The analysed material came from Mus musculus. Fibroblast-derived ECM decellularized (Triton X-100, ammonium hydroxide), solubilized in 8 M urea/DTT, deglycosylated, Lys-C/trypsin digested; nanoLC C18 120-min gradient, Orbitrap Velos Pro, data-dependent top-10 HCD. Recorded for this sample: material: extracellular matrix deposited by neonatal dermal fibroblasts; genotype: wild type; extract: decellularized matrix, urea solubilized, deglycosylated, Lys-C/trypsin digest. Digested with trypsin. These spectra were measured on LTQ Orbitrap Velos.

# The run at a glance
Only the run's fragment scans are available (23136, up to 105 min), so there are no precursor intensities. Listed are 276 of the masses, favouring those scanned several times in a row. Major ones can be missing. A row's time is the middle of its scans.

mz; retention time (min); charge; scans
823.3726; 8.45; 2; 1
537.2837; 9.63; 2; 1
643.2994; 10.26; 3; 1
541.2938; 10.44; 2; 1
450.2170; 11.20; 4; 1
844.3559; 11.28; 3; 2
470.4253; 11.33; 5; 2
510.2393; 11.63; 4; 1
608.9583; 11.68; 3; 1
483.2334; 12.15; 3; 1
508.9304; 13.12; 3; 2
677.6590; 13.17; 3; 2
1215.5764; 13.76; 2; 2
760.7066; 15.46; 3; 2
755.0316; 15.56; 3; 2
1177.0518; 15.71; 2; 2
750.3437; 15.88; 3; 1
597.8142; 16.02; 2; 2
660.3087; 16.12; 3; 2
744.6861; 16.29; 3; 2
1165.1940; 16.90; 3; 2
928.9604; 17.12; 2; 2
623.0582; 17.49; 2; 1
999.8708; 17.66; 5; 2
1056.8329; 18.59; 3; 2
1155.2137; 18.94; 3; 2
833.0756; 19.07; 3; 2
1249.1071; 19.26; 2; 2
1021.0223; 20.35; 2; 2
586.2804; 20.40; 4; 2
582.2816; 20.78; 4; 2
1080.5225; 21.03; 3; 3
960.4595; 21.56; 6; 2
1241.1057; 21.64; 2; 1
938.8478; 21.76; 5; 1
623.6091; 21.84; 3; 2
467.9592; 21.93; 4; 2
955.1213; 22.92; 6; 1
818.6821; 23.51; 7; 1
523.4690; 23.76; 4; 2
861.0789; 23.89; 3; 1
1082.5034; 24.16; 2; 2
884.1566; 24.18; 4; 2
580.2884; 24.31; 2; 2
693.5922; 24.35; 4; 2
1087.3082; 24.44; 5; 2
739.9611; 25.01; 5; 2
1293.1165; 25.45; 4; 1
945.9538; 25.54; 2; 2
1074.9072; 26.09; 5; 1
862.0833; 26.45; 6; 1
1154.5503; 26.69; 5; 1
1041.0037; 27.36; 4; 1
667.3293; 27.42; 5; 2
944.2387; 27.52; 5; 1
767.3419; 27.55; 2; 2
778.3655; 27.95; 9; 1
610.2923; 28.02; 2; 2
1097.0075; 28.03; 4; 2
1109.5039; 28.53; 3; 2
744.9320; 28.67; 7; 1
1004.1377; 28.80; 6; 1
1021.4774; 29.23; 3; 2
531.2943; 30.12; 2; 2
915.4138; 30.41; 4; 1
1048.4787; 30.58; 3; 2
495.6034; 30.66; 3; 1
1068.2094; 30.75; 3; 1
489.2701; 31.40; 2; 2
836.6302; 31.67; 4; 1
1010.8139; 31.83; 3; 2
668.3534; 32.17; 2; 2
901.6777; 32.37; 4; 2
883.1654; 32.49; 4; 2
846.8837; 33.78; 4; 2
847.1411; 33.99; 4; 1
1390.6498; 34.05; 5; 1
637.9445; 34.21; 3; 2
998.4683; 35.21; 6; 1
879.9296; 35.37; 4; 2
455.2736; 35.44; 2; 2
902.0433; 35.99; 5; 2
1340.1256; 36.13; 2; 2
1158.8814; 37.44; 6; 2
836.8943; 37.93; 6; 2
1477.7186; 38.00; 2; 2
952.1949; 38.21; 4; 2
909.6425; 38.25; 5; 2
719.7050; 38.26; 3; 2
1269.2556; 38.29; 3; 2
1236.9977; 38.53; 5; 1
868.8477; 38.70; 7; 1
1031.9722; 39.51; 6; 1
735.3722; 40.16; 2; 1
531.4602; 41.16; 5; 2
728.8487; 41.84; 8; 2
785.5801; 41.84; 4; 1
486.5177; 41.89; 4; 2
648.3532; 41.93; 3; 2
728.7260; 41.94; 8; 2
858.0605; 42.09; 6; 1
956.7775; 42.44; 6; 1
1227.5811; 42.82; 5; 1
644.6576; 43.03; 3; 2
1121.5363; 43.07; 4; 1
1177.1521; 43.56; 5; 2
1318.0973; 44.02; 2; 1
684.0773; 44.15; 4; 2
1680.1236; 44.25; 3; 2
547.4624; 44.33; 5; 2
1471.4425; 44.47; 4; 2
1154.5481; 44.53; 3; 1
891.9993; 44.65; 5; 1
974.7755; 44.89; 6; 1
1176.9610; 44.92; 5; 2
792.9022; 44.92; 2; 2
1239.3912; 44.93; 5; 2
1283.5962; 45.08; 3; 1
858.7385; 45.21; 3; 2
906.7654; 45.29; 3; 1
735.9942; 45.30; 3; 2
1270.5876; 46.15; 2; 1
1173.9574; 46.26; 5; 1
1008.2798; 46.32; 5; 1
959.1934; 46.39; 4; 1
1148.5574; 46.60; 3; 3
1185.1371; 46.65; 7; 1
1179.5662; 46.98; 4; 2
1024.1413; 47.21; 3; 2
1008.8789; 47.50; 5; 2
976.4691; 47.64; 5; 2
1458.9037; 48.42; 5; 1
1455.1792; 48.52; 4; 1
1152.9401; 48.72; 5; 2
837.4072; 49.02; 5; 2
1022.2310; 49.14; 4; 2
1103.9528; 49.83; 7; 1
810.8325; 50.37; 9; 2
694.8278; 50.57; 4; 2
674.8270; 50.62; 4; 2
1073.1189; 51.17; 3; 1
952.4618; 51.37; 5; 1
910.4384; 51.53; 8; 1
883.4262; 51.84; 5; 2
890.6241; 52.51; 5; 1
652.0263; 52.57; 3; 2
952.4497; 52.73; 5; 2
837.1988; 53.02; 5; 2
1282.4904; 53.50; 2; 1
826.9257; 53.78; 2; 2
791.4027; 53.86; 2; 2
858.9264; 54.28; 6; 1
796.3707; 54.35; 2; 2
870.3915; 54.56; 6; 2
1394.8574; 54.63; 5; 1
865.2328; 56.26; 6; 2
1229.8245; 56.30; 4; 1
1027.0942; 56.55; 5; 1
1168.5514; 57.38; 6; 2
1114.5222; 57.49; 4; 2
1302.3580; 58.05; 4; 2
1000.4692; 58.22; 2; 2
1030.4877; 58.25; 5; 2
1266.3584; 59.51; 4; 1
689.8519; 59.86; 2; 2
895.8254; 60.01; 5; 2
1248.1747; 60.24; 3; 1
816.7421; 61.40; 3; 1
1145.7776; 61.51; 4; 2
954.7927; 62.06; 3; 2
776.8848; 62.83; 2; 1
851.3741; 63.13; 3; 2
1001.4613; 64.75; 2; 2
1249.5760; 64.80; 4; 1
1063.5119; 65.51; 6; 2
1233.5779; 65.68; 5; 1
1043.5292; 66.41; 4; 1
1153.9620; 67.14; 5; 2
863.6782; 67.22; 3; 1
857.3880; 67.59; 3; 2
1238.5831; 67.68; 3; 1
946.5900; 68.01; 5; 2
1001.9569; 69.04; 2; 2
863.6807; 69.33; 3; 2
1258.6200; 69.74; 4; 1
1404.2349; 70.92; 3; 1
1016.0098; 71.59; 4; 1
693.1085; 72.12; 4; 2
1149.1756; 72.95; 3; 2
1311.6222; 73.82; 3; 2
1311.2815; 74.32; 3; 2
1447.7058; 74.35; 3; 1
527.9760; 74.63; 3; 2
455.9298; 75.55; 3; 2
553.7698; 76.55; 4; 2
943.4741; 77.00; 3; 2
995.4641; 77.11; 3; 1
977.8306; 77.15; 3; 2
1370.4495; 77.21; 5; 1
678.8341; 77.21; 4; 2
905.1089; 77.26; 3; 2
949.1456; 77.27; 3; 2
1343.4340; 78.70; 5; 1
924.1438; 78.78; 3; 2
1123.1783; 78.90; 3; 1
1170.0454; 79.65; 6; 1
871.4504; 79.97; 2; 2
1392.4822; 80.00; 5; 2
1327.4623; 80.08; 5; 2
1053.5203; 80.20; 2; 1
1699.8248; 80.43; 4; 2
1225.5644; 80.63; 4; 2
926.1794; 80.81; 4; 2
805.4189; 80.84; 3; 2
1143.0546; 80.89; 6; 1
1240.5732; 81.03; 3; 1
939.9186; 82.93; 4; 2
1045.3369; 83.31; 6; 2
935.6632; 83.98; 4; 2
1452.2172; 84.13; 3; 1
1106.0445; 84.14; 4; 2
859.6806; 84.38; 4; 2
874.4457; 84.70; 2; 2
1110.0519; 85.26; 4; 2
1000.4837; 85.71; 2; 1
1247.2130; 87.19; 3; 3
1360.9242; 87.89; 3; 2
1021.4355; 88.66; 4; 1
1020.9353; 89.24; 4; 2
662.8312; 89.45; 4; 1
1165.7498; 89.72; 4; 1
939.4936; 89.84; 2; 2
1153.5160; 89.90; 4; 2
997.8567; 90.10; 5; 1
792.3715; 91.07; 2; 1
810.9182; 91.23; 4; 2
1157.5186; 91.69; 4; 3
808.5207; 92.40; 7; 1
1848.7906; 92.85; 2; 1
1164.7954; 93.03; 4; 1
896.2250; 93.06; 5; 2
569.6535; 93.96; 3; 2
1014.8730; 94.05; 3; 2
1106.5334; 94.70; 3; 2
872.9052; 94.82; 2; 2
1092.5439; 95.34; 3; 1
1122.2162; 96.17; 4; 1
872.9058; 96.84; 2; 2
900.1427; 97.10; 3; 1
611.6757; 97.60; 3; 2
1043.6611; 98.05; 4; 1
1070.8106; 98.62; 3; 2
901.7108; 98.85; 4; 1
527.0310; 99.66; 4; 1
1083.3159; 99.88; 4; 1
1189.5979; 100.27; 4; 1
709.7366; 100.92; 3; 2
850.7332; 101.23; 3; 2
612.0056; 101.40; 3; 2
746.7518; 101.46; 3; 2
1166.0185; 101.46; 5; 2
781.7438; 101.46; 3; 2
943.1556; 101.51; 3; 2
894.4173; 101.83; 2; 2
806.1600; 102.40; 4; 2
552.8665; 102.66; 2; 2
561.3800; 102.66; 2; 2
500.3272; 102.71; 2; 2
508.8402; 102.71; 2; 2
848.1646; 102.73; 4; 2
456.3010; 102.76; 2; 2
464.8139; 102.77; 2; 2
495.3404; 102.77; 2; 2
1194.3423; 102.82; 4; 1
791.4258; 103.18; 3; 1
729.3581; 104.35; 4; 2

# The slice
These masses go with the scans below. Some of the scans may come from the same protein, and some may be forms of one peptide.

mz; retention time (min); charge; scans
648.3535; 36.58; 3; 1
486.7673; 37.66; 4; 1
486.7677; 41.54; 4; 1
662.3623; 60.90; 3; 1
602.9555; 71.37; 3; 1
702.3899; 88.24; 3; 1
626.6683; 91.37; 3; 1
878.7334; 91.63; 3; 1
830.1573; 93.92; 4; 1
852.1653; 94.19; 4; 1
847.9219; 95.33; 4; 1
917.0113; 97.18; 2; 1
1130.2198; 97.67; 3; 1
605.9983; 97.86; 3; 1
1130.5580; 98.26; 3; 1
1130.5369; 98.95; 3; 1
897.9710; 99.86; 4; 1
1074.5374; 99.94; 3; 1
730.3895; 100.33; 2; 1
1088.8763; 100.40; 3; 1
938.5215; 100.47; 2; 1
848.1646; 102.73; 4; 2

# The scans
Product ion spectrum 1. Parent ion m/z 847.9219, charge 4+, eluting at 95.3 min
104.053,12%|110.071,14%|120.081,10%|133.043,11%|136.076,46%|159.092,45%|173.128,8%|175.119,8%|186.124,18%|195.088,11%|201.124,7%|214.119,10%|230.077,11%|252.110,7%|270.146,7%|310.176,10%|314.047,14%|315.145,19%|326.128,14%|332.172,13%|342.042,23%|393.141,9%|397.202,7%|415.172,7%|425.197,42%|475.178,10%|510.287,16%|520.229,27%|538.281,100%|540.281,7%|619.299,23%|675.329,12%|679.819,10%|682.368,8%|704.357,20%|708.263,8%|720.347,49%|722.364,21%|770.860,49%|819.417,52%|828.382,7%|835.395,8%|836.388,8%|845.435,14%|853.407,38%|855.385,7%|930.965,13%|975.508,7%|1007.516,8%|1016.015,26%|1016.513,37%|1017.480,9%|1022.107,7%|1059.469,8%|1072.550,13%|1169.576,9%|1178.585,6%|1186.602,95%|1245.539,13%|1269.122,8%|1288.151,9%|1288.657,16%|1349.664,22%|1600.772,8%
Ion assignments:
- y1 +R, 175.119
- y4 +NC(cam)A, 520.229
- y5 +V, 619.299
- y6 +T, 720.347
- y7 +V, 819.417
- y9 +GV, 975.508
- y11 +PN, 1186.602
- y12 +Y, 1349.664
- y12^2+, 675.329
- y14 +NH, 1600.772
- y16^2+ +FI, 930.965
- y18^2+ +GL, 1016.015
- y19^2+ +L, 1072.550
- b2 +HG, 195.088
- b3 +M, 326.128
- b4 +V, 425.197
- b5 +I, 538.281
- b7 +PS, 722.364
- b8 +M, 853.407
- b11 +YN(deam)N, 1245.539
- b12^2+ +L, 679.819
- y11-NH3, 1169.576
- y21-NH3^2+, 1178.585
- b7-H2O, 704.357
- b8-H2O, 835.395
- a4, 397.202
- a5, 510.287
- internal-VT-CO, 173.128
- internal-VN-CO, 186.124
- internal-VT, 201.124
- internal-VN, 214.119
- internal-N(deam)N, 230.077
- internal-NH, 252.110
- internal-YN(deam)N, 393.141
- internal-NHY, 415.172
- internal-PSMYN(deam)N, 708.263
- imm(M), 104.053
- imm(H), 110.071
- imm(F), 120.081
- imm(C(cam)), 133.043
- imm(Y), 136.076
- y18^2+ 13C, 1016.513
Candidate peptides:
- HGMVIPSMYN(deam)NLGLFINHYPNGVVTVNC(cam)AR | possible, 45%
- HGMVIPSMYNN(deam)LGLFINHYPNGVVTVNC(cam)AR | possible, 40%
- HGMVIPSMYNNLGLFINHYPNGVVTVNC(cam)AR selected as M+1 | unlikely, 10%

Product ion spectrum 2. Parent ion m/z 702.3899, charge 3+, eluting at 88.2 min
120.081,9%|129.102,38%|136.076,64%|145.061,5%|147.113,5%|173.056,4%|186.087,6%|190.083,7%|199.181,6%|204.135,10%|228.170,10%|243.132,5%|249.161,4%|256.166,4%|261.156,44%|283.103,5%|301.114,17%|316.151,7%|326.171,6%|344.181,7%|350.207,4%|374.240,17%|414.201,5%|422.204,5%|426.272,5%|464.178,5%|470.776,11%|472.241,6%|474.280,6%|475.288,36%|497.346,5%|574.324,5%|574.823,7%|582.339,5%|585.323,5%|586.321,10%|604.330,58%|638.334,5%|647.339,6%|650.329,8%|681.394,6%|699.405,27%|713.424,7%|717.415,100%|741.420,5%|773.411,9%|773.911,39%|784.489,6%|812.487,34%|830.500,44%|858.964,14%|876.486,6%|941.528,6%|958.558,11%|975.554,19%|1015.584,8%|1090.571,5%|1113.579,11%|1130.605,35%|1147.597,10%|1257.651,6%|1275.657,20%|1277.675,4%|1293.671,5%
Ion assignments:
- y1 +K, 147.113
- y2 +G, 204.135
- y3 +G, 261.156
- y4 +I, 374.240
- y5 +T, 475.288
- y6 +E, 604.330
- y7 +L, 717.415
- y8 +I, 830.500
- y9 +Q, 958.558
- y10 +G, 1015.584
- y11 +N(deam), 1130.605
- y12 +Y, 1293.671
- y12^2+, 647.339
- b2 +VK, 228.170
- b5 +VGL, 497.346
- b7 +SD, 699.405
- b7^2+, 350.207
- b8 +L, 812.487
- b9 +Y, 975.554
- b10 +N(deam), 1090.571
- b11 +G, 1147.597
- b12 +Q, 1275.657
- b12^2+, 638.334
- y1-H2O, 129.102
- y6-H2O, 586.321
- y9-NH3, 941.528
- y9-H2O^2+, 470.776
- y11-NH3, 1113.579
- b7-H2O, 681.394
- b12-H2O, 1257.651
- a8, 784.489
- internal-N(deam)G-CO, 145.061
- internal-N(deam)G, 173.056
- internal-GQ, 186.087
- internal-LE, 243.132
- internal-N(deam)GQ, 301.114
- internal-LSD, 316.151
- internal-LET-H2O, 326.171
- internal-LET, 344.181
- internal-N(deam)GQI, 414.201
- internal-YN(deam)GQ, 464.178
- imm(Y), 136.076
Candidate peptides:
- VKVGLSDLYN(deam)GQILETIGGK | confident, 99%

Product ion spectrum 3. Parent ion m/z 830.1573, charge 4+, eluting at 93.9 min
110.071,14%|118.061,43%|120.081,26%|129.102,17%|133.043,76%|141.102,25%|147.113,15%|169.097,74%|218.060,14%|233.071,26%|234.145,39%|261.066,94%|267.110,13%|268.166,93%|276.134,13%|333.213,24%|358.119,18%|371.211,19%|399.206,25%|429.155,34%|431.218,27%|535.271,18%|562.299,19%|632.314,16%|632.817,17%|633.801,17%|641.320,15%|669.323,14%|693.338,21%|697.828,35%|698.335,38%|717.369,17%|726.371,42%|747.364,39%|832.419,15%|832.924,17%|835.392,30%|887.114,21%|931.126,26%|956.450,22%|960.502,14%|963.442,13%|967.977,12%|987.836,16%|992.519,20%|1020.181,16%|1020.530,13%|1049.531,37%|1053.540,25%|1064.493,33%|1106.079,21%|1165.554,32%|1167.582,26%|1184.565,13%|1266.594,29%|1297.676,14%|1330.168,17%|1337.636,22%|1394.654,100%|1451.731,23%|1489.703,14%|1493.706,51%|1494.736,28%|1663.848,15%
Ion assignments:
- y1 +K, 147.113
- y2 +S, 234.145
- y3 +V, 333.213
- y5 +SD, 535.271
- y6 +Y, 698.335
- y7 +H, 835.392
- y8 +Q, 963.442
- y9 +T, 1064.493
- y10 +T, 1165.554
- y11 +T, 1266.594
- y11^2+, 633.801
- y12 +A, 1337.636
- y12^2+, 669.323
- y13 +G, 1394.654
- y13^2+, 697.828
- y14 +V, 1493.706
- y14^2+, 747.364
- y16 +GI, 1663.848
- y16^2+, 832.419
- y19^2+ +GTL, 967.977
- y20^2+ +Y, 1049.531
- y22^2+ +HV, 1167.582
- y25^2+ +PID, 1330.168
- y25^3+, 887.114
- b2 +(carb)-GC(cam), 261.066
- b3 +P, 358.119
- b4 +A, 429.155
- y1-H2O, 129.102
- y4-NH3, 431.218
- a2, 233.071
- internal-PA-CO, 141.102
- internal-PA, 169.097
- internal-PAV, 268.166
- internal-PAVM, 399.206
- internal-PIDHV, 562.299
- imm(H), 110.071
- imm(C(cam)), 133.043
- y16^2+ 13C, 832.924
Candidate peptides:
- (carb)-GC(cam)PAVMPIDHVYGTLGIVGATTTQHYSDVSK | probable, 85%

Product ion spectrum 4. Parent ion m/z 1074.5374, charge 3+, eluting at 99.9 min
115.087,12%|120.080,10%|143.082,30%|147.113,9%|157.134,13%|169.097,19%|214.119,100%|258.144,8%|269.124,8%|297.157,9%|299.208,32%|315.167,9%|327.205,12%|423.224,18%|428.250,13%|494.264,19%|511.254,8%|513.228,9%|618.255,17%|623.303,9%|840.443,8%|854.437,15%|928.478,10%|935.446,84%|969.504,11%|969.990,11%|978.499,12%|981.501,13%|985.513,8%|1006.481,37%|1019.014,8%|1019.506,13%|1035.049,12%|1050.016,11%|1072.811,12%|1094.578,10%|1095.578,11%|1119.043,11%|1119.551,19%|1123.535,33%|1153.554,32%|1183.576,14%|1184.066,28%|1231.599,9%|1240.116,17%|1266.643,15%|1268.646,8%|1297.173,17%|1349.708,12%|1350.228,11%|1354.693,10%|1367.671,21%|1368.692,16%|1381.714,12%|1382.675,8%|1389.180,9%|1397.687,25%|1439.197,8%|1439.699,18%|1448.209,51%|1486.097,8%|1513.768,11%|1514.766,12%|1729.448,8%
Ion assignments:
- y1 +K, 147.113
- y3 +FE, 423.224
- y4 +A, 494.264
- y5 +E, 623.303
- y8 +PTN, 935.446
- y9 +A, 1006.481
- y10 +F, 1153.554
- y11 +L, 1266.643
- y12 +T, 1367.671
- y13 +F, 1514.766
- y20^2+, 1119.043
- y21^2+ +E, 1183.576
- y22^2+ +L, 1240.116
- y25^2+ +SDL, 1397.687
- y26^2+ +T, 1448.209
- b2 +AA, 143.082
- b3 +A, 214.119
- b4 +I, 327.205
- b5 +T, 428.250
- b10, 985.513
- b15, 1513.768
- b17^2+ +GH, 854.437
- b19^2+ +FT, 978.499
- b20^2+ +L, 1035.049
- y2-H2O, 258.144
- y22-NH3^2+, 1231.599
- y25-NH3^2+, 1389.180
- y26-H2O^2+, 1439.197
- y26-NH3^2+, 1439.699
- b14-NH3, 1381.714
- b19-H2O^2+, 969.504
- b19-NH3^2+, 969.990
- a2, 115.087
- a4, 299.208
- internal-AP, 169.097
- internal-PTNEA, 513.228
- imm(F), 120.080
- y20^2+ 13C, 1119.551
Candidate peptides:
- AAAITSDLLESLGRDGHFTLFAPTNEAFEK | confident, 99%

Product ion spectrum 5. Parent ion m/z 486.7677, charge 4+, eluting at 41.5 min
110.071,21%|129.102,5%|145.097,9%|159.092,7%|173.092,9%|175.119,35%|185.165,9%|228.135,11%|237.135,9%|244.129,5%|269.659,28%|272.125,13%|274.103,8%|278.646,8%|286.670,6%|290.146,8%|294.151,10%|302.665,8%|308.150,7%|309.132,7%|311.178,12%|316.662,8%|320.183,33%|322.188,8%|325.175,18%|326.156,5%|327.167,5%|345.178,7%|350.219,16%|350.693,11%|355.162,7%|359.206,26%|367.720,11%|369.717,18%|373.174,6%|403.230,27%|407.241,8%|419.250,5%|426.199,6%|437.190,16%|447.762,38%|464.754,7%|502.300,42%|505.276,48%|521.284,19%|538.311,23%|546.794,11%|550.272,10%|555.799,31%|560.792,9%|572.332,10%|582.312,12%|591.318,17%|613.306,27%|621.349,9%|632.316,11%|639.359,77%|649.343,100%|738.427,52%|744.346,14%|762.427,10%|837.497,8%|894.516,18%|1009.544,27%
Ion assignments:
- y1 +R, 175.119
- y2 +D, 290.146
- y3 +I, 403.230
- y4 +V, 502.300
- y5 +H, 639.359
- y5^2+, 320.183
- y6 +V, 738.427
- y6^2+, 369.717
- y7 +V, 837.497
- y7^2+, 419.250
- y8 +G, 894.516
- y8^2+, 447.762
- y9 +N(deam), 1009.544
- y9^2+, 505.276
- y10^2+ +T, 555.799
- y11^2+ +A, 591.318
- b3 +VIH, 350.219
- b4 +G, 407.241
- b5 +N, 521.284
- b6 +Q, 649.343
- b6^2+, 325.175
- b7 +I, 762.427
- y5-H2O, 621.349
- y5-H2O^2+, 311.178
- y10-H2O^2+, 546.794
- y11-H2O^2+, 582.312
- b6-NH3, 632.316
- b6-NH3^2+, 316.662
- a2, 185.165
- internal-AT-CO, 145.097
- internal-AT, 173.092
- internal-VH, 237.135
- internal-N(deam)GV, 272.125
- internal-TN(deam)G, 274.103
- internal-HGN, 309.132
- internal-TN(deam)GV, 373.174
- internal-HGNQ, 437.190
- imm(H), 110.071
Candidate peptides:
- VIHGNQIATN(deam)GVVHVIDR selected as M+1 | probable, 90%

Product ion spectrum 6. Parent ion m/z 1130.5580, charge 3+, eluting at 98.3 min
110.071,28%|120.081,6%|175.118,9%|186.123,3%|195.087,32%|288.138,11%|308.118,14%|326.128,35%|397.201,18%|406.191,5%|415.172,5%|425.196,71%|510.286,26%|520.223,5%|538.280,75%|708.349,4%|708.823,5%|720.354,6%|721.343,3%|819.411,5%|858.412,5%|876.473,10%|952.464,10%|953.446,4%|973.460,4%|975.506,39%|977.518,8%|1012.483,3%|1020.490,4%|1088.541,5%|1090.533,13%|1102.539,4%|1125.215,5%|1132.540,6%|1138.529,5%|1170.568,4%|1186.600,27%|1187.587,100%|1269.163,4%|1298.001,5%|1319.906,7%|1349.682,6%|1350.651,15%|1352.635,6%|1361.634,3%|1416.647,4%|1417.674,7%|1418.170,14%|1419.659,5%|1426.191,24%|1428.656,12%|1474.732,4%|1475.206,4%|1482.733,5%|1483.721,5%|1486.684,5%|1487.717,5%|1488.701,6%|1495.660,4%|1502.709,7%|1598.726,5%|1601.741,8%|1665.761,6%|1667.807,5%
Ion assignments:
- y1 +R, 175.118
- y3 +C(cam)A, 406.191
- y4 +N, 520.223
- y6 +TV, 720.354
- y7 +V, 819.411
- y9 +GV, 975.506
- y10 +N(deam), 1090.533
- y11 +P, 1187.587
- y12 +Y, 1350.651
- y13 +H, 1487.717
- y14 +N, 1601.741
- y25^2+, 1426.191
- y26^2+ +I, 1482.733
- b2 +HG, 195.087
- b3 +M, 326.128
- b4 +V, 425.196
- b5 +I, 538.280
- y11-NH3, 1170.568
- y25-NH3^2+, 1417.674
- b3-H2O, 308.118
- b27-NH3^2+, 1483.721
- a4, 397.201
- a5, 510.286
- internal-GMV, 288.138
- internal-NHY, 415.172
- imm(H), 110.071
- imm(F), 120.081
- y25-NH3^2+ 13C, 1418.170
Candidate peptides:
- HGMVIPSMYNNLGLFINHYPN(deam)GVVTVNC(cam)AR selected as M+1 | probable, 90%

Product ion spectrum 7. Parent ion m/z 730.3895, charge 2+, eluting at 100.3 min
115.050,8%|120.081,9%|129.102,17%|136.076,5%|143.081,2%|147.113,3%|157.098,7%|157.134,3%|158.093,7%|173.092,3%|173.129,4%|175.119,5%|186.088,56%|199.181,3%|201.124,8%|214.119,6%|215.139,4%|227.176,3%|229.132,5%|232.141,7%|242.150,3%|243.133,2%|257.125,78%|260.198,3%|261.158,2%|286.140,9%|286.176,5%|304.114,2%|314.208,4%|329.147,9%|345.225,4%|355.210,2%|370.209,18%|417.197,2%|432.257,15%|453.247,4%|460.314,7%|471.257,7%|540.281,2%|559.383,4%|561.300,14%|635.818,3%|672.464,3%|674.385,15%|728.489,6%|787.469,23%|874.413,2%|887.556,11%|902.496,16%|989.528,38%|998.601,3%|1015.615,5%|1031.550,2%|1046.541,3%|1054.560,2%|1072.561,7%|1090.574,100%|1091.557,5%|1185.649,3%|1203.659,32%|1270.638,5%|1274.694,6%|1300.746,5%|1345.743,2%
Ion assignments:
- y1 +R, 175.119
- y2 +G, 232.141
- y3 +L, 345.225
- y4 +S, 432.257
- y5 +E, 561.300
- y6 +L, 674.385
- y7 +L, 787.469
- y8 +D, 902.496
- y9 +S, 989.528
- y10 +T, 1090.574
- y11 +I, 1203.659
- y12 +A, 1274.694
- y13 +A, 1345.743
- b1 +(carb)-A, 115.050
- b2 +A, 186.088
- b3 +A, 257.125
- b4 +I, 370.209
- b5 +T, 471.257
- y10-H2O, 1072.561
- y11-H2O, 1185.649
- b5-H2O, 453.247
- b6-H2O, 540.281
- a2, 158.093
- a3, 229.132
- internal-AA, 143.081
- internal-SL-CO, 173.129
- internal-LL-CO, 199.181
- internal-SL, 201.124
- internal-IT, 215.139
- internal-LL, 227.176
- internal-LE, 243.133
- internal-AIT, 286.176
- internal-TSD, 304.114
- internal-ITSD, 417.197
Candidate peptides:
- (carb)-AAAITSDLLESLGR | probable, 90%

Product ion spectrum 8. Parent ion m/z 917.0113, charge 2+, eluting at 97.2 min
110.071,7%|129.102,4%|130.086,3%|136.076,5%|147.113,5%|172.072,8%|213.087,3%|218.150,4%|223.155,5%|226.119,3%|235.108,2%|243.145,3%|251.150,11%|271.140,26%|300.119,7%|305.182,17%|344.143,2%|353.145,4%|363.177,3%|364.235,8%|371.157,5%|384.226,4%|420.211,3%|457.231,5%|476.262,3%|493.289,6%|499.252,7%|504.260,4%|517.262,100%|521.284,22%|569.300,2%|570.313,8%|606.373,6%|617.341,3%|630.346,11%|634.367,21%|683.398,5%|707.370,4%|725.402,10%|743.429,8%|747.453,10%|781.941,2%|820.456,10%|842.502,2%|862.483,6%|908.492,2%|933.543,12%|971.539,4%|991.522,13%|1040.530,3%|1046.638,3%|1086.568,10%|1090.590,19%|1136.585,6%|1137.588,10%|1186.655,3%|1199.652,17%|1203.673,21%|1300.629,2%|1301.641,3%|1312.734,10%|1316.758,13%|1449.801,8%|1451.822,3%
Ion assignments:
- y1 +K, 147.113
- y2 +A, 218.150
- y3 +S, 305.182
- y4 +D, 420.211
- y5 +P, 517.262
- y6 +I, 630.346
- y7 +L, 743.429
- y8 +V, 842.502
- y9 +E, 971.539
- y10 +D, 1086.568
- y11 +I, 1199.652
- y12 +L, 1312.734
- y13 +H, 1449.801
- y13^2+, 725.402
- y14^2+ +I, 781.941
- b2 +NG, 172.072
- b3 +V, 271.140
- b4 +I, 384.226
- b5 +H, 521.284
- b6 +L, 634.367
- b7 +I, 747.453
- b8 +D, 862.483
- b9 +E, 991.522
- b10 +V, 1090.590
- b11 +L, 1203.673
- b12 +I, 1316.758
- y1-H2O, 129.102
- y1-NH3, 130.086
- y5-H2O, 499.252
- b5-NH3, 504.260
- b6-NH3, 617.341
- b11-NH3, 1186.655
- a3, 243.145
- a5, 493.289
- a6, 606.373
- parent-NH3^2+, 908.492
- internal-PD, 213.087
- internal-IH-CO, 223.155
- internal-IH, 251.150
- internal-PDS, 300.119
- internal-DEV, 344.143
- internal-IHL, 364.235
- internal-PDSA, 371.157
- internal-IDEV, 457.231
- imm(H), 110.071
Candidate peptides:
- NGVIHLIDEVLIPDSAK | confident, 99%

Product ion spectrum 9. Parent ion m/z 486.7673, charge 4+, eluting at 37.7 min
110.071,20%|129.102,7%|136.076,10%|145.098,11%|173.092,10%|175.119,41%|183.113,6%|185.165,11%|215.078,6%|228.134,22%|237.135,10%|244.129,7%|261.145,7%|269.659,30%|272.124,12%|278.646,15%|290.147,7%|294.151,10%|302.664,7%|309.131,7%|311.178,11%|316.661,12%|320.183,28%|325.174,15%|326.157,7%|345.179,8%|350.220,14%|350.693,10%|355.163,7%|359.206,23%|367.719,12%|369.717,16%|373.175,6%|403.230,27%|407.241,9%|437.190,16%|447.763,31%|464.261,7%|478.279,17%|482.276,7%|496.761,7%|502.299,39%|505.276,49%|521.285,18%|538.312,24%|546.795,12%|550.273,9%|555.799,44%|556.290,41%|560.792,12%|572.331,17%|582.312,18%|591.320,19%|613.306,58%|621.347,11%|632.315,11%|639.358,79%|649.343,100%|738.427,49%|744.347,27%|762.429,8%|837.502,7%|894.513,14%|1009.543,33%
Ion assignments:
- y1 +R, 175.119
- y2 +D, 290.147
- y3 +I, 403.230
- y4 +V, 502.299
- y5 +H, 639.358
- y5^2+, 320.183
- y6 +V, 738.427
- y6^2+, 369.717
- y7 +V, 837.502
- y8 +G, 894.513
- y8^2+, 447.763
- y9 +N(deam), 1009.543
- y9^2+, 505.276
- y10^2+ +T, 555.799
- y11^2+ +A, 591.320
- b3 +VIH, 350.220
- b4 +G, 407.241
- b5 +N, 521.285
- b5^2+, 261.145
- b6 +Q, 649.343
- b6^2+, 325.174
- b7 +I, 762.429
- y5-H2O, 621.347
- y5-H2O^2+, 311.178
- y9-NH3^2+, 496.761
- y10-H2O^2+, 546.795
- y11-H2O^2+, 582.312
- b6-NH3, 632.315
- b6-NH3^2+, 316.661
- a2, 185.165
- internal-AT-CO, 145.098
- internal-AT, 173.092
- internal-VH, 237.135
- internal-N(deam)GV, 272.124
- internal-HGN, 309.131
- internal-TN(deam)GV, 373.175
- internal-HGNQ, 437.190
- imm(H), 110.071
Candidate peptides:
- VIHGNQIATN(deam)GVVHVIDR selected as M+1 | probable, 90%

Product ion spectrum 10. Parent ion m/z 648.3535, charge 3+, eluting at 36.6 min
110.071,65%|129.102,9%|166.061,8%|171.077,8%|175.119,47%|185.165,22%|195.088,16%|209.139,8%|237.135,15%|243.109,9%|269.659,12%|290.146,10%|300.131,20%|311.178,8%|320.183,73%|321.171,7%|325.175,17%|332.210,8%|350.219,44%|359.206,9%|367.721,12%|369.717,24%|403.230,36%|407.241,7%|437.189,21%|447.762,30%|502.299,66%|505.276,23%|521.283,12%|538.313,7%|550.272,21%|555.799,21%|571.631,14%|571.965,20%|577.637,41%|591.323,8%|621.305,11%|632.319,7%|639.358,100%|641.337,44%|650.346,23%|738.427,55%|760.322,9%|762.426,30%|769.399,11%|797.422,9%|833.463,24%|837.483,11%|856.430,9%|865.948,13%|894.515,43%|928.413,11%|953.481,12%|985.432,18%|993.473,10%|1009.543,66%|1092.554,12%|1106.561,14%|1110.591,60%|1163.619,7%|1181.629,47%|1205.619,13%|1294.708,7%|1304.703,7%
Ion assignments:
- y1 +R, 175.119
- y2 +D, 290.146
- y3 +I, 403.230
- y4 +V, 502.299
- y5 +H, 639.358
- y5^2+, 320.183
- y6 +V, 738.427
- y6^2+, 369.717
- y8 +GV, 894.515
- y8^2+, 447.762
- y9 +N(deam), 1009.543
- y9^2+, 505.276
- y10 +T, 1110.591
- y10^2+, 555.799
- y11 +A, 1181.629
- y11^2+, 591.323
- y12 +I, 1294.708
- y15^2+ +GNQ, 797.422
- y16^2+ +H, 865.948
- y16^3+, 577.637
- b3 +VIH, 350.219
- b4 +G, 407.241
- b5 +N, 521.283
- b6^2+ +Q, 325.175
- b7 +I, 762.426
- b8 +A, 833.463
- b11 +TN(deam)G, 1106.561
- b12 +V, 1205.619
- b13 +V, 1304.703
- y5-H2O^2+, 311.178
- y11-H2O, 1163.619
- b3-H2O, 332.210
- b6-NH3, 632.319
- a2, 185.165
- internal-HG, 195.088
- internal-VH-CO, 209.139
- internal-VH, 237.135
- internal-NQ, 243.109
- internal-GNQ, 300.131
- internal-HGNQ, 437.189
- imm(H), 110.071
Candidate peptides:
- VIHGNQIATN(deam)GVVHVIDR | confident, 99%

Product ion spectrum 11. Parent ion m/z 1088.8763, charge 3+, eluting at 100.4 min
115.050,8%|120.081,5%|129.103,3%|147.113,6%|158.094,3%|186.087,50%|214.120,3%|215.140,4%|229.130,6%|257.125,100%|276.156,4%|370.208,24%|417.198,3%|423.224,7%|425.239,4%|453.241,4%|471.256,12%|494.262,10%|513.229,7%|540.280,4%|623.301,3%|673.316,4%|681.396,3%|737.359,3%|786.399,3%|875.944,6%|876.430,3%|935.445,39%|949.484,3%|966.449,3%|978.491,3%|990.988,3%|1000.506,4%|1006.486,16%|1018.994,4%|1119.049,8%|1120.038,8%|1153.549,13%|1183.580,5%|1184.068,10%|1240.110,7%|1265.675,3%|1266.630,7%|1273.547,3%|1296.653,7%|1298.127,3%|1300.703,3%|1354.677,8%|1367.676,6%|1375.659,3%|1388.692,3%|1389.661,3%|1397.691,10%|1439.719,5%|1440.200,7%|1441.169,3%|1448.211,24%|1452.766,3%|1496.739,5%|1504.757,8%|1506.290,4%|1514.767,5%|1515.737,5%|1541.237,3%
Relative to scan 4, the neutral mass is about 43.02 Da heavier. The peaks in common include scan 4's y11, y12, y13, y20^2+, y21^2+, y22^2+, y25^2+ and y26^2+. Shifted by that mass, divided by the ion's charge: scan 4's b5 to 471.256, b17^2+ to 875.944.
Ion assignments:
- y1 +K, 147.113
- y2 +E, 276.156
- y3 +F, 423.224
- y4 +A, 494.262
- y5 +E, 623.301
- y8 +PTN, 935.445
- y9 +A, 1006.486
- y10 +F, 1153.549
- y11 +L, 1266.630
- y12 +T, 1367.676
- y13 +F, 1514.767
- y18^2+, 1018.994
- y20^2+ +SL, 1119.049
- y21^2+ +E, 1183.580
- y22^2+ +L, 1240.110
- y23^2+ +L, 1296.653
- y25^2+ +SD, 1397.691
- y26^2+ +T, 1448.211
- y27^2+ +I, 1504.757
- b1 +(carb)-A, 115.050
- b2 +A, 186.087
- b3 +A, 257.125
- b4 +I, 370.208
- b5 +T, 471.256
- b7 +SD, 673.316
- b8 +L, 786.399
- b17^2+, 875.944
- b18^2+ +F, 949.484
- y1-H2O, 129.103
- y13-H2O, 1496.739
- y25-H2O^2+, 1388.692
- b5-H2O, 453.241
- b6-H2O, 540.280
- b19-H2O^2+, 990.988
- a2, 158.094
- a3, 229.130
- internal-IT, 215.140
- internal-ITSD, 417.198
- internal-PTNEA, 513.229
- imm(F), 120.081
Candidate peptides:
- (carb)-AAAITSDLLESLGRDGHFTLFAPTNEAFEK | probable, 90%

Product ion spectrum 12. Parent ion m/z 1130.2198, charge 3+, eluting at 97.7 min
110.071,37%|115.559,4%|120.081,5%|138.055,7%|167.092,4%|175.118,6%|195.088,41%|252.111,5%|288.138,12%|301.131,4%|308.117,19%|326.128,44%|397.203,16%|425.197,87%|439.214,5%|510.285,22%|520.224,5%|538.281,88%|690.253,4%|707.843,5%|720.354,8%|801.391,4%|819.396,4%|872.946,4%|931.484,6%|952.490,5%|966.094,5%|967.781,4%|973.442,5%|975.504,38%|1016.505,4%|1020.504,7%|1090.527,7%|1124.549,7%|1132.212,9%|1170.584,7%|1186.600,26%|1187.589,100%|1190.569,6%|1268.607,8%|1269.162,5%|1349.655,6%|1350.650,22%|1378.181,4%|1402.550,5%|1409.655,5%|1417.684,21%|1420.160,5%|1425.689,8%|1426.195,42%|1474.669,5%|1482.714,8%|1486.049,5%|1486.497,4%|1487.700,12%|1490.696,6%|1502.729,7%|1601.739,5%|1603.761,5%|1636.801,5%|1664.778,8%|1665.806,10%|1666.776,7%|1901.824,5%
Ion assignments:
- y1 +R, 175.118
- y4 +NC(cam)A, 520.224
- y6 +TV, 720.354
- y9 +GVV, 975.504
- y10 +N(deam), 1090.527
- y11 +P, 1187.589
- y12 +Y, 1350.650
- y13 +H, 1487.700
- y14 +N, 1601.739
- y14^2+, 801.391
- y18^2+, 1016.505
- y22^2+, 1268.607
- y25^2+ +PSM, 1426.195
- y26^2+ +I, 1482.714
- b2 +HG, 195.088
- b3 +M, 326.128
- b4 +V, 425.197
- b5 +I, 538.281
- b13^2+, 707.843
- y25-NH3^2+, 1417.684
- b3-H2O, 308.117
- a2, 167.092
- a4, 397.203
- a5, 510.285
- parent-NH3^3+, 1124.549
- internal-NH, 252.111
- internal-GMV, 288.138
- internal-HY, 301.131
- imm(H), 110.071
- imm(F), 120.081
Candidate peptides:
- HGMVIPSMYNNLGLFINHYPN(deam)GVVTVNC(cam)AR | confident, 99%

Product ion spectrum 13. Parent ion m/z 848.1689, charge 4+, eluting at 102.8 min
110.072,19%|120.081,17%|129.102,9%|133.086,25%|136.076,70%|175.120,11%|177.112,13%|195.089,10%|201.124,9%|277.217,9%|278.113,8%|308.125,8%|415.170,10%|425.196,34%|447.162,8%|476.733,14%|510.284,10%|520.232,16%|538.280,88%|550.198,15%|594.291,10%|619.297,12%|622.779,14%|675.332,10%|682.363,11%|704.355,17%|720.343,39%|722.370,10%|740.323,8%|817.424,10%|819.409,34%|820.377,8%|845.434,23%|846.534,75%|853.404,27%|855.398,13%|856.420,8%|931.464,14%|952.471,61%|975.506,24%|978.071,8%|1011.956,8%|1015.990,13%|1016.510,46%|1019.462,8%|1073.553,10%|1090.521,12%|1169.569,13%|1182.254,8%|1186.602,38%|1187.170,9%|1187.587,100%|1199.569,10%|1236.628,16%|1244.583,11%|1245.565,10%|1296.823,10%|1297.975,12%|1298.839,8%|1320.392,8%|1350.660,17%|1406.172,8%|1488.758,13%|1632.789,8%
Ion assignments:
- y1 +R, 175.120
- y4 +NC(cam)A, 520.232
- y5 +V, 619.297
- y6 +T, 720.343
- y7 +V, 819.409
- y9 +GV, 975.506
- y10 +N(deam), 1090.521
- y11 +P, 1187.587
- y11^2+, 594.291
- y12 +Y, 1350.660
- y16^2+, 931.464
- y18^2+ +GL, 1016.510
- b2 +HG, 195.089
- b4 +MV, 425.196
- b5 +I, 538.280
- b7 +PS, 722.370
- b8 +M, 853.404
- b11^2+ +YNN, 622.779
- y11-H2O, 1169.569
- b7-H2O, 704.355
- a5, 510.284
- internal-VT, 201.124
- internal-YN, 278.113
- internal-NHY, 415.170
- imm(H), 110.072
- imm(F), 120.081
- imm(Y), 136.076
Candidate peptides:
- HGMVIPSMYNNLGLFINHYPN(deam)GVVTVNC(cam)AR selected as M+1 | probable, 90%

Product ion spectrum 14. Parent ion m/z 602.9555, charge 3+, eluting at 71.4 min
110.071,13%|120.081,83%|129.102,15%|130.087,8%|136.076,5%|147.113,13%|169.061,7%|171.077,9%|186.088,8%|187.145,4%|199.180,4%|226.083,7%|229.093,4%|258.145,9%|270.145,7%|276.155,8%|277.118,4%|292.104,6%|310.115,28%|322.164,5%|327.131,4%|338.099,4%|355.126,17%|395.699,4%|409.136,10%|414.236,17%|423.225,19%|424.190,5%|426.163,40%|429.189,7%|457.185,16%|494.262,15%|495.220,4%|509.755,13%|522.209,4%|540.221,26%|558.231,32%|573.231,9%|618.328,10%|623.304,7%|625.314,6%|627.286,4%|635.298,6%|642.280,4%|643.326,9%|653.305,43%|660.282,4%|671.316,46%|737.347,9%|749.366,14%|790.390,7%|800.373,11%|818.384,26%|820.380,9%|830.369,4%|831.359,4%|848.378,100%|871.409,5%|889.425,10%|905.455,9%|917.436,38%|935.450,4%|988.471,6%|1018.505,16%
Ion assignments: no assignments
Candidate peptides: no confident match

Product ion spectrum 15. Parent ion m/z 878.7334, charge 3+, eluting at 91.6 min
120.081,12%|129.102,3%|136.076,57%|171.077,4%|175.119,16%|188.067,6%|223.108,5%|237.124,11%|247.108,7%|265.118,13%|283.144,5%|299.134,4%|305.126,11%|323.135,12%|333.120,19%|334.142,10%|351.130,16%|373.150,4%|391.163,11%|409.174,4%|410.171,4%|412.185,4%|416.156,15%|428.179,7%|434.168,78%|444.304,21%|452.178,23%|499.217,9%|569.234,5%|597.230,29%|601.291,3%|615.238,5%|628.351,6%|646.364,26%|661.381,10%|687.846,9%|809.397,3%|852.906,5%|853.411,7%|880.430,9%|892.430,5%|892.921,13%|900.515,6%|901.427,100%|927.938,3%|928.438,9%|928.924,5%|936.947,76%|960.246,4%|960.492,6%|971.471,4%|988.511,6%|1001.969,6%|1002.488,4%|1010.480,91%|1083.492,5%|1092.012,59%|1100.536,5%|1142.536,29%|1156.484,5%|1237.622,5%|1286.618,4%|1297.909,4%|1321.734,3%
Ion assignments:
- y1 +R, 175.119
- y3 +IR, 444.304
- y5 +SD, 646.364
- y8 +NLD, 988.511
- y11^2+ +AWE, 687.846
- y14^2+ +SNE, 852.906
- y15^2+ +P, 901.427
- y16^2+ +A, 936.947
- y17^2+ +F, 1010.480
- y18^2+ +Y, 1092.012
- y19^2+ +T, 1142.536
- b2 +(carb)-GS, 188.067
- b3 +Y, 351.130
- b4 +T, 452.178
- b5 +Y, 615.238
- y5-H2O, 628.351
- y9-NH3, 1100.536
- y10-NH3, 1286.618
- y15-H2O^2+, 892.430
- y15-NH3^2+, 892.921
- y16-H2O^2+, 927.938
- y16-NH3^2+, 928.438
- y17-NH3^2+, 1001.969
- y18-NH3^2+, 1083.492
- b3-H2O, 333.120
- b4-H2O, 434.168
- b5-H2O, 597.230
- a3, 323.135
- internal-YT-CO, 237.124
- internal-YT-H2O, 247.108
- internal-YT, 265.118
- internal-PSN, 299.134
- internal-YTY-H2O, 410.171
- internal-TYF, 412.185
- internal-YTY, 428.179
- internal-PSNEA, 499.217
- imm(F), 120.081
- imm(Y), 136.076
- y14^2+ 13C, 853.411
Candidate peptides:
- (carb)-GSYTYFAPSNEAWENLDSDIRR | probable, 85%

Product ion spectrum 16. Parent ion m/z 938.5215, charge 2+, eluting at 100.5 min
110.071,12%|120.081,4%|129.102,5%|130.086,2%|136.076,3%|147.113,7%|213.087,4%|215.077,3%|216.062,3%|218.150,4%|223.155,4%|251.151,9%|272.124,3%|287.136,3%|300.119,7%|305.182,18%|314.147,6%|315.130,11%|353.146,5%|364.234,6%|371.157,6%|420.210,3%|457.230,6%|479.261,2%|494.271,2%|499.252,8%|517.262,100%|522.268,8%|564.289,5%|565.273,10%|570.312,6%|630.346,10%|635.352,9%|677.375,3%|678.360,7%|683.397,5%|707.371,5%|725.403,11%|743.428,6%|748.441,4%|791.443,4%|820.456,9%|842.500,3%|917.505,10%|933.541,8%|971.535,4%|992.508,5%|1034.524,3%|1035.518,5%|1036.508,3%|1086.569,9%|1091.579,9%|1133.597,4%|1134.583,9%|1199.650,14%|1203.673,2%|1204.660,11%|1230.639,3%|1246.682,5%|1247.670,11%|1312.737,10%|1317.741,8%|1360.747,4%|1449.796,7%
Relative to scan 8, this peptide measures about 43.02 Da heavier. The peaks in common include that scan's y7, y8, y9, y10, y11, y12, y13 and y13^2+. Shifted by that mass: that scan's b6 to 677.375, b9 to 1034.524, b10 to 1133.597, b11 to 1246.682.
Ion assignments:
- y1 +K, 147.113
- y2 +A, 218.150
- y3 +S, 305.182
- y4 +D, 420.210
- y5 +P, 517.262
- y6 +I, 630.346
- y7 +L, 743.428
- y8 +V, 842.500
- y9 +E, 971.535
- y10 +D, 1086.569
- y11 +I, 1199.650
- y12 +L, 1312.737
- y13 +H, 1449.796
- y13^2+, 725.403
- b2 +(carb)-NG, 215.077
- b3 +V, 314.147
- b5 +IH, 564.289
- b6 +L, 677.375
- b9 +IDE, 1034.524
- b10 +V, 1133.597
- b11 +L, 1246.682
- y1-H2O, 129.102
- y1-NH3, 130.086
- y5-H2O, 499.252
- internal-PD, 213.087
- internal-IH-CO, 223.155
- internal-IH, 251.151
- internal-PDS, 300.119
- internal-IHL, 364.234
- internal-PDSA, 371.157
- internal-IDEV, 457.230
- internal-HLID, 479.261
- imm(H), 110.071
Candidate peptides:
- (carb)-NGVIHLIDEVLIPDSAK | probable, 85%

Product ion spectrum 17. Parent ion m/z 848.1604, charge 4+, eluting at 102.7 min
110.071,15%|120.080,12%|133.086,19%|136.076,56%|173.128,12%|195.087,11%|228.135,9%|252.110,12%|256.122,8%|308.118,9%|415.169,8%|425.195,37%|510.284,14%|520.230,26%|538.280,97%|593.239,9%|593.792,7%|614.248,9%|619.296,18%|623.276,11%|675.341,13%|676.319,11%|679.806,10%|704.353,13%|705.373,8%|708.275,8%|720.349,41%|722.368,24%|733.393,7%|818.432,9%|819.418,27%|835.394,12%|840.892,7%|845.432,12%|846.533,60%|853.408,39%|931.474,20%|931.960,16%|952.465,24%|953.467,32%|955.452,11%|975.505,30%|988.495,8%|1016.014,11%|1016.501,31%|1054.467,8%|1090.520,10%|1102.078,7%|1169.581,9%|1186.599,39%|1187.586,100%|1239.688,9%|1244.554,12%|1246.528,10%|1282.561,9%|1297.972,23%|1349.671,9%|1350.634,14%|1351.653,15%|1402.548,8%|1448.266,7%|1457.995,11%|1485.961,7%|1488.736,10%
Ion assignments:
- y4, 520.230
- y5 +V, 619.296
- y6 +T, 720.349
- y7 +V, 819.418
- y9 +GV, 975.505
- y10 +N(deam), 1090.520
- y11 +P, 1187.586
- y12 +Y, 1350.634
- y16^2+, 931.960
- y17^2+ +L, 988.495
- b2 +HG, 195.087
- b4 +MV, 425.195
- b5 +I, 538.280
- b7 +PS, 722.368
- b8 +M, 853.408
- b11 +YNN, 1244.554
- y4-NH3^2+, 252.110
- y11-H2O, 1169.581
- b3-H2O, 308.118
- b7-H2O, 704.353
- b8-H2O, 835.394
- a5, 510.284
- internal-NL, 228.135
- internal-PSMYN, 593.239
- imm(H), 110.071
- imm(F), 120.080
- imm(Y), 136.076
Candidate peptides:
- HGMVIPSMYNNLGLFIN(deam)HYPN(deam)GVVTVNC(cam)AR | unlikely, 25%
- HGMVIPSMYN(deam)N(deam)LGLFINHYPNGVVTVNC(cam)AR | unlikely, 15%
- HGMVIPSMYNN(deam)LGLFIN(deam)HYPNGVVTVNC(cam)AR | unlikely, 15%
- HGMVIPSMYN(deam)NLGLFINHYPN(deam)GVVTVNC(cam)AR | unlikely, 15%

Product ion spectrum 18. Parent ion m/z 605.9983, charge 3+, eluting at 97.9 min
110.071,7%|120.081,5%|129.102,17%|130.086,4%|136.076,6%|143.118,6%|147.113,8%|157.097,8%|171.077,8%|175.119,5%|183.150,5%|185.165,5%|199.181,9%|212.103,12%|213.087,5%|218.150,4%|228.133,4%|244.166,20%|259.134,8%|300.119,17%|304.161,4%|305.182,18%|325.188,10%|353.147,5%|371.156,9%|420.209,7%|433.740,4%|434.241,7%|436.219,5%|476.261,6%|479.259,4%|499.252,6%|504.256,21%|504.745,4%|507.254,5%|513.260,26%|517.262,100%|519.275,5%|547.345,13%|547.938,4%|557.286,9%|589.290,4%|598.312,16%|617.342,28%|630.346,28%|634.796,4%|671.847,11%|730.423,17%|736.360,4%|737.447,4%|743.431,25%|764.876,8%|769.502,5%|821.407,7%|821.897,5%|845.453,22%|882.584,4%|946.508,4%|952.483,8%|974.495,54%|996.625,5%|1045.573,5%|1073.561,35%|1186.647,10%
Against scan 8, this peptide measures about 17.03 Da lighter. Recurring here: that scan's y1, y2, y3, y4, y5, y6 and y7. Moved by the same mass: scan 8's b5 to 504.256, b6 to 617.342, b7 to 730.423, b8 to 845.453, b9 to 974.495.
Ion assignments:
- y1 +K, 147.113
- y2 +A, 218.150
- y3 +S, 305.182
- y4 +D, 420.209
- y5 +P, 517.262
- y5^2+, 259.134
- y6 +I, 630.346
- y7 +L, 743.431
- b5, 504.256
- b6 +L, 617.342
- b7 +I, 730.423
- b8 +D, 845.453
- b9 +E, 974.495
- b10 +V, 1073.561
- b11 +L, 1186.647
- y1-H2O, 129.102
- y1-NH3, 130.086
- y5-H2O, 499.252
- a5, 476.261
- a10, 1045.573
- internal-GV, 157.097
- internal-PD, 213.087
- internal-PDS, 300.119
- internal-PDSA, 371.156
- internal-HLID, 479.259
- imm(H), 110.071
Candidate peptides:
- N(-nh3)GVIHLIDEVLIPDSAK | likely, 70%

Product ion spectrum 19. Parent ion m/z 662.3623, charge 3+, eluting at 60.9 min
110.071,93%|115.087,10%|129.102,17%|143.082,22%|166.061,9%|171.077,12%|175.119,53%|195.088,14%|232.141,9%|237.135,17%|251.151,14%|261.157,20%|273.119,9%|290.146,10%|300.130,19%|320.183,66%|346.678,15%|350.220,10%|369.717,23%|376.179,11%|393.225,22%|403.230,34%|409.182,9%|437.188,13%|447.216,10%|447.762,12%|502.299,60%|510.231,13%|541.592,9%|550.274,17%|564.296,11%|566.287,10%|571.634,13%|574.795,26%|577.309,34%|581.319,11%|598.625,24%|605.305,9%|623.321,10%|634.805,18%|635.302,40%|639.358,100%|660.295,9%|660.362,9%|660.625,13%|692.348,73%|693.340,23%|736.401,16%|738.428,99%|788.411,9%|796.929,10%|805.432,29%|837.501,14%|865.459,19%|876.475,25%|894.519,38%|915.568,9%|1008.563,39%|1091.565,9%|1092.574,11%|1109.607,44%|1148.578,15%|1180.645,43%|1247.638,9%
Compared with scan 10, the neutral mass is about 42.03 Da heavier. Shared peaks include that scan's y3, y4, y5, y5^2+, y6, y6^2+, y8 and y8^2+. Shifted by that mass: scan 10's b11 to 1148.578.
Ion assignments:
- y1 +R, 175.119
- y2 +D, 290.146
- y3 +I, 403.230
- y4 +V, 502.299
- y5 +H, 639.358
- y5^2+, 320.183
- y6 +V, 738.428
- y6^2+, 369.717
- y7 +V, 837.501
- y8 +G, 894.519
- y8^2+, 447.762
- y9 +N, 1008.563
- y10 +T, 1109.607
- y11 +A, 1180.645
- y15^2+, 796.929
- y16^2+ +H, 865.459
- y16^3+, 577.309
- b1 +(carb)-V, 143.082
- b3 +IH, 393.225
- b5 +GN, 564.296
- b6 +Q, 692.348
- b6^2+, 346.678
- b7 +I, 805.432
- b8 +A, 876.475
- b10 +TN, 1091.565
- b11 +G, 1148.578
- b11^2+, 574.795
- y2-NH3, 273.119
- y10-NH3, 1092.574
- b7-NH3, 788.411
- b11-NH3^2+, 566.287
- a1, 115.087
- internal-HG, 195.088
- internal-VH, 237.135
- internal-IH, 251.151
- internal-GNQ, 300.130
- internal-HVI, 350.220
- internal-HGNQ, 437.188
- imm(H), 110.071
Candidate peptides:
- (carb)-VIHGNQIATNGVVHVIDR | probable, 85%

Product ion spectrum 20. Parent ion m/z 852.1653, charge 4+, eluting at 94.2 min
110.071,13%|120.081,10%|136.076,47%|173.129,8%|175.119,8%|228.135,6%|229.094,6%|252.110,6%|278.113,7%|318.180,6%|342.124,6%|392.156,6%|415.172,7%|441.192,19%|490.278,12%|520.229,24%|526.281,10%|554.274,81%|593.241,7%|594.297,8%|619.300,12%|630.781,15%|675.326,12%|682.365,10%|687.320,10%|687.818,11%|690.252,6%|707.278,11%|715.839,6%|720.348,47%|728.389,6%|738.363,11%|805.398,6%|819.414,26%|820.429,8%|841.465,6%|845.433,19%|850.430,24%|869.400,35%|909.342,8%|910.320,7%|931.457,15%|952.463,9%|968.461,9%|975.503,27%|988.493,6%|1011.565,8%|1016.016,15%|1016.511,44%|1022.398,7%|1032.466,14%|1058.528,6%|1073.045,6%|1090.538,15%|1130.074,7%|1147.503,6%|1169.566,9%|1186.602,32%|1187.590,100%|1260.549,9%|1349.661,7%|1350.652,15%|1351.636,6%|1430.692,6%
Ion assignments:
- y1 +R, 175.119
- y4 +NC(cam)A, 520.229
- y5 +V, 619.300
- y6 +T, 720.348
- y7 +V, 819.414
- y9 +GV, 975.503
- y10 +N(deam), 1090.538
- y11 +P, 1187.590
- y11^2+, 594.297
- y12 +Y, 1350.652
- y16^2+, 931.457
- y18^2+ +GL, 1016.511
- y19^2+ +L, 1073.045
- y20^2+ +N, 1130.074
- b3 +HGM(ox), 342.124
- b4 +V, 441.192
- b5 +I, 554.274
- b7 +PS, 738.363
- b8 +M, 869.400
- b9 +Y, 1032.466
- b11 +NN, 1260.549
- b11^2+, 630.781
- b12^2+ +L, 687.320
- b13^2+ +G, 715.839
- y11-H2O, 1169.566
- b5-CH4SO, 490.278
- a5, 526.281
- internal-NL, 228.135
- internal-NN, 229.094
- internal-NH, 252.110
- internal-YN, 278.113
- internal-GLF, 318.180
- internal-YNN, 392.156
- internal-NHY, 415.172
- internal-PSMYN, 593.241
- imm(H), 110.071
- imm(F), 120.081
- imm(Y), 136.076
- b12^2+ 13C, 687.818
Candidate peptides:
- HGM(ox)VIPSMYNNLGLFINHYPN(deam)GVVTVNC(cam)AR selected as M+1 | probable, 90%

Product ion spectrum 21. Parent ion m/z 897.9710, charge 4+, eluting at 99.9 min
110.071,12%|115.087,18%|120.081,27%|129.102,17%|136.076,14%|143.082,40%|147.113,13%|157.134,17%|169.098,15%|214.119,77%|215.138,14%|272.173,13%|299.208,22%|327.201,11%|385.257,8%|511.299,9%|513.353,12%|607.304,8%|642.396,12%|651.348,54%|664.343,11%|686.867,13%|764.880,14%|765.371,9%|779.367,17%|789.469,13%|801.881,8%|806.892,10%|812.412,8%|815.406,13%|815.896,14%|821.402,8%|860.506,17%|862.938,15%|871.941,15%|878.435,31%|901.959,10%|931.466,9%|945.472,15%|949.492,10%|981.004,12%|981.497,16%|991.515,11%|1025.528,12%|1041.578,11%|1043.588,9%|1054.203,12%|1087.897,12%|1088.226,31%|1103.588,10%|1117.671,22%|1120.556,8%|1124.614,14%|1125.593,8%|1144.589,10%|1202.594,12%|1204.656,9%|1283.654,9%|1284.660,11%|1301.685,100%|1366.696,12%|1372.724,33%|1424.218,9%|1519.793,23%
Ion assignments:
- y2 +PR, 272.173
- y3 +L, 385.257
- y4 +K, 513.353
- y5 +E, 642.396
- y6 +F, 789.469
- y7 +A, 860.506
- y9 +NE, 1103.588
- y11 +PT, 1301.685
- y11^2+, 651.348
- y12 +A, 1372.724
- y12^2+, 686.867
- y13 +F, 1519.793
- y24^2+, 1366.696
- y28^3+, 1054.203
- y29^3+ +T, 1087.897
- y30^3+ +I, 1125.593
- b2 +AA, 143.082
- b3 +A, 214.119
- b4 +I, 327.201
- y11-NH3, 1284.660
- a2, 115.087
- a4, 299.208
- internal-AP, 169.098
- internal-IT, 215.138
- imm(H), 110.071
- imm(F), 120.081
- y29^3+ 13C, 1088.226
Candidate peptides:
- AAAITSDLLESLGRDGHFTLFAPTNEAFEKLPR selected as M+1 | confident, 99%

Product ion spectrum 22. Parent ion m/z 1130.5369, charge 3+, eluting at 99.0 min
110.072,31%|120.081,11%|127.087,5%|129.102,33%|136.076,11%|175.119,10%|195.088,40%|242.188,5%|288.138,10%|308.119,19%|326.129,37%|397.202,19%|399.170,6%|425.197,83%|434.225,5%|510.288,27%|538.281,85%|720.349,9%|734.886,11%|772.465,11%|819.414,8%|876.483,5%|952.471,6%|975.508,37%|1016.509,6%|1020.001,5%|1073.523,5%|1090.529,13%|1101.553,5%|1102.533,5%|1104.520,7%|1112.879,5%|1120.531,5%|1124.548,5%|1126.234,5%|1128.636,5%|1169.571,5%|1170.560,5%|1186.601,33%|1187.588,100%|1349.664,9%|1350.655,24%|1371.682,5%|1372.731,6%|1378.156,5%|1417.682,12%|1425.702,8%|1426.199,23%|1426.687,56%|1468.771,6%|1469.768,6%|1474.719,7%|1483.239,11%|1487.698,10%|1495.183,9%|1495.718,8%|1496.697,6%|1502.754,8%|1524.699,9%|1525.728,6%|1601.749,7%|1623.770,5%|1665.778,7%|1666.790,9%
Compared with scan 12, this peptide measures about 0.95 Da heavier. The peaks in common include that scan's y6, y9, y10, y11, y12, y13, y14 and y18^2+. Moved by the same mass, divided by the ion's charge: scan 12's y25^2+ to 1426.687.
Ion assignments:
- y1 +R, 175.119
- y6, 720.349
- y7 +V, 819.414
- y9 +GV, 975.508
- y10 +N(deam), 1090.529
- y11 +P, 1187.588
- y12 +Y, 1350.655
- y13 +H, 1487.698
- y14 +N, 1601.749
- y18^2+, 1016.509
- y24^2+, 1378.156
- y25^2+ +P, 1426.687
- y26^2+ +I, 1483.239
- b2 +HG, 195.088
- b3 +M, 326.129
- b4 +V, 425.197
- b5 +I, 538.281
- y11-H2O, 1169.571
- y11-NH3, 1170.560
- y25-H2O^2+, 1417.682
- y26-NH3^2+, 1474.719
- b3-H2O, 308.119
- a4, 397.202
- a5, 510.288
- parent-H2O^3+, 1124.548
- internal-GMV, 288.138
- imm(H), 110.072
- imm(F), 120.081
- imm(Y), 136.076
Candidate peptides:
- HGMVIPSMYNN(deam)LGLFINHYPN(deam)GVVTVNC(cam)AR | possible, 50%
- HGMVIPSMYN(deam)NLGLFINHYPN(deam)GVVTVNC(cam)AR | possible, 45%

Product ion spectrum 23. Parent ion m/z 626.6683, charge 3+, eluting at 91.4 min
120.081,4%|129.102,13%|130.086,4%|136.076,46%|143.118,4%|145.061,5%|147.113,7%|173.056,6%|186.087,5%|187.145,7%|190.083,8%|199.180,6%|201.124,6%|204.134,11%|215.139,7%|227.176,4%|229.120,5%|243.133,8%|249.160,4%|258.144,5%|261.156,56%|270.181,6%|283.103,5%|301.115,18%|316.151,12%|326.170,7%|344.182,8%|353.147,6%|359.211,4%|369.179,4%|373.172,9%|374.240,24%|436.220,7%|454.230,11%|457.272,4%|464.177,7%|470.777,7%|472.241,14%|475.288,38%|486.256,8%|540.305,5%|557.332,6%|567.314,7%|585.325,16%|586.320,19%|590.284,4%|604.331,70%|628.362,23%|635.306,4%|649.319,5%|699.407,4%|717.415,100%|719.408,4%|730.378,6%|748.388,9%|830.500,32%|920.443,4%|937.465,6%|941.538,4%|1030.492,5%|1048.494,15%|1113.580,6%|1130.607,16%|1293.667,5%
Relative to scan 2, this peptide measures about 227.16 Da lighter. The peaks in common include scan 2's y3, y4, y5, y6, y7, y8, y11 and y12. Moved by the same mass: scan 2's b5 to 270.181 (b3 here), b7 to 472.241 (b5 here), b8 to 585.325 (b6 here), b9 to 748.388 (b7 here), b11 to 920.443 (b9 here).
Ion assignments:
- y1 +K, 147.113
- y2 +G, 204.134
- y3 +G, 261.156
- y4 +I, 374.240
- y5 +T, 475.288
- y6 +E, 604.331
- y7 +L, 717.415
- y7^2+, 359.211
- y8 +I, 830.500
- y11 +N(deam)GQ, 1130.607
- y12 +Y, 1293.667
- b3 +VGL, 270.181
- b5 +SD, 472.241
- b6 +L, 585.325
- b7 +Y, 748.388
- b9 +N(deam)G, 920.443
- b10 +Q, 1048.494
- y1-NH3, 130.086
- y6-H2O, 586.320
- y7-H2O, 699.407
- y9-NH3, 941.538
- y9-H2O^2+, 470.777
- y11-NH3, 1113.580
- b5-H2O, 454.230
- b6-H2O, 567.314
- b7-H2O, 730.378
- b10-H2O, 1030.492
- a2, 129.102
- a6, 557.332
- internal-N(deam)G-CO, 145.061
- internal-N(deam)G, 173.056
- internal-GQ, 186.087
- internal-TI-CO, 187.145
- internal-IL-CO, 199.180
- internal-LS, 201.124
- internal-TI, 215.139
- internal-IL, 227.176
- internal-DL, 229.120
- internal-LE, 243.133
- internal-GLS, 258.144
- internal-N(deam)GQ, 301.115
- internal-LSD, 316.151
- internal-LET-H2O, 326.170
- internal-LET, 344.182
- internal-GLSD, 373.172
- internal-YN(deam)GQ, 464.177
- imm(Y), 136.076
Candidate peptides:
- VGLSDLYN(deam)GQILETIGGK | probable, 85%
- VGLSDLYNGQ(deam)ILETIGGK | unlikely, 5%

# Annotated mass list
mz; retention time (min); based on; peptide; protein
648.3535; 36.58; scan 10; VIHGNQIATN(deam)GVVHVIDR; Postn
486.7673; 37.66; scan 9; VIHGNQIATN(deam)GVVHVIDR selected as M+1; Postn
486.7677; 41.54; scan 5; VIHGNQIATN(deam)GVVHVIDR selected as M+1; Postn
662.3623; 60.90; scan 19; (carb)-VIHGNQIATNGVVHVIDR; Postn
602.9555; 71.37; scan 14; unknown; -
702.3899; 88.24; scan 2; VKVGLSDLYN(deam)GQILETIGGK; Postn
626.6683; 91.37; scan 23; VGLSDLYN(deam)GQILETIGGK (site uncertain); Postn
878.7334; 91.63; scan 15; (carb)-GSYTYFAPSNEAWENLDSDIRR; Postn
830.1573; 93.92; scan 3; (carb)-GC(cam)PAVMPIDHVYGTLGIVGATTTQHYSDVSK; Postn
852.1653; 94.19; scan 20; HGM(ox)VIPSMYNNLGLFINHYPN(deam)GVVTVNC(cam)AR selected as M+1; Postn
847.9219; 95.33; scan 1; HGMVIPSMYN(deam)NLGLFINHYPNGVVTVNC(cam)AR (modification uncertain); Postn
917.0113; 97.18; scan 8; NGVIHLIDEVLIPDSAK; Postn
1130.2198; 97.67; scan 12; HGMVIPSMYNNLGLFINHYPN(deam)GVVTVNC(cam)AR; Postn
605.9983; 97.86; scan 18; N(-nh3)GVIHLIDEVLIPDSAK (uncertain); Postn, if the peptide is right
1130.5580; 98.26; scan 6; HGMVIPSMYNNLGLFINHYPN(deam)GVVTVNC(cam)AR selected as M+1; Postn
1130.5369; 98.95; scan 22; HGMVIPSMYNN(deam)LGLFINHYPN(deam)GVVTVNC(cam)AR (site uncertain); Postn
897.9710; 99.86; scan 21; AAAITSDLLESLGRDGHFTLFAPTNEAFEKLPR selected as M+1; Postn
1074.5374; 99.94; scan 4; AAAITSDLLESLGRDGHFTLFAPTNEAFEK; Postn
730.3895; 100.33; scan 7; (carb)-AAAITSDLLESLGR; Postn
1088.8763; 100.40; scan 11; (carb)-AAAITSDLLESLGRDGHFTLFAPTNEAFEK; Postn
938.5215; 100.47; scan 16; (carb)-NGVIHLIDEVLIPDSAK; Postn
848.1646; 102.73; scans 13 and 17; HGMVIPSMYNNLGLFINHYPN(deam)GVVTVNC(cam)AR selected as M+1; Postn

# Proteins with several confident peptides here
- Scans 1, 2, 3, 4, 5, 6, 7, 8, 9, 10, 11, 12, 13, 15, 16, 19, 20, 21, 22 and 23: 10 peptides of Periostin (Postn, Q62009). These scans cover residues 93-123, 132-153, 183-230, 254-286, 357-373 and 438-457 of its 838 residues. Scans 17 and 18 may belong here too.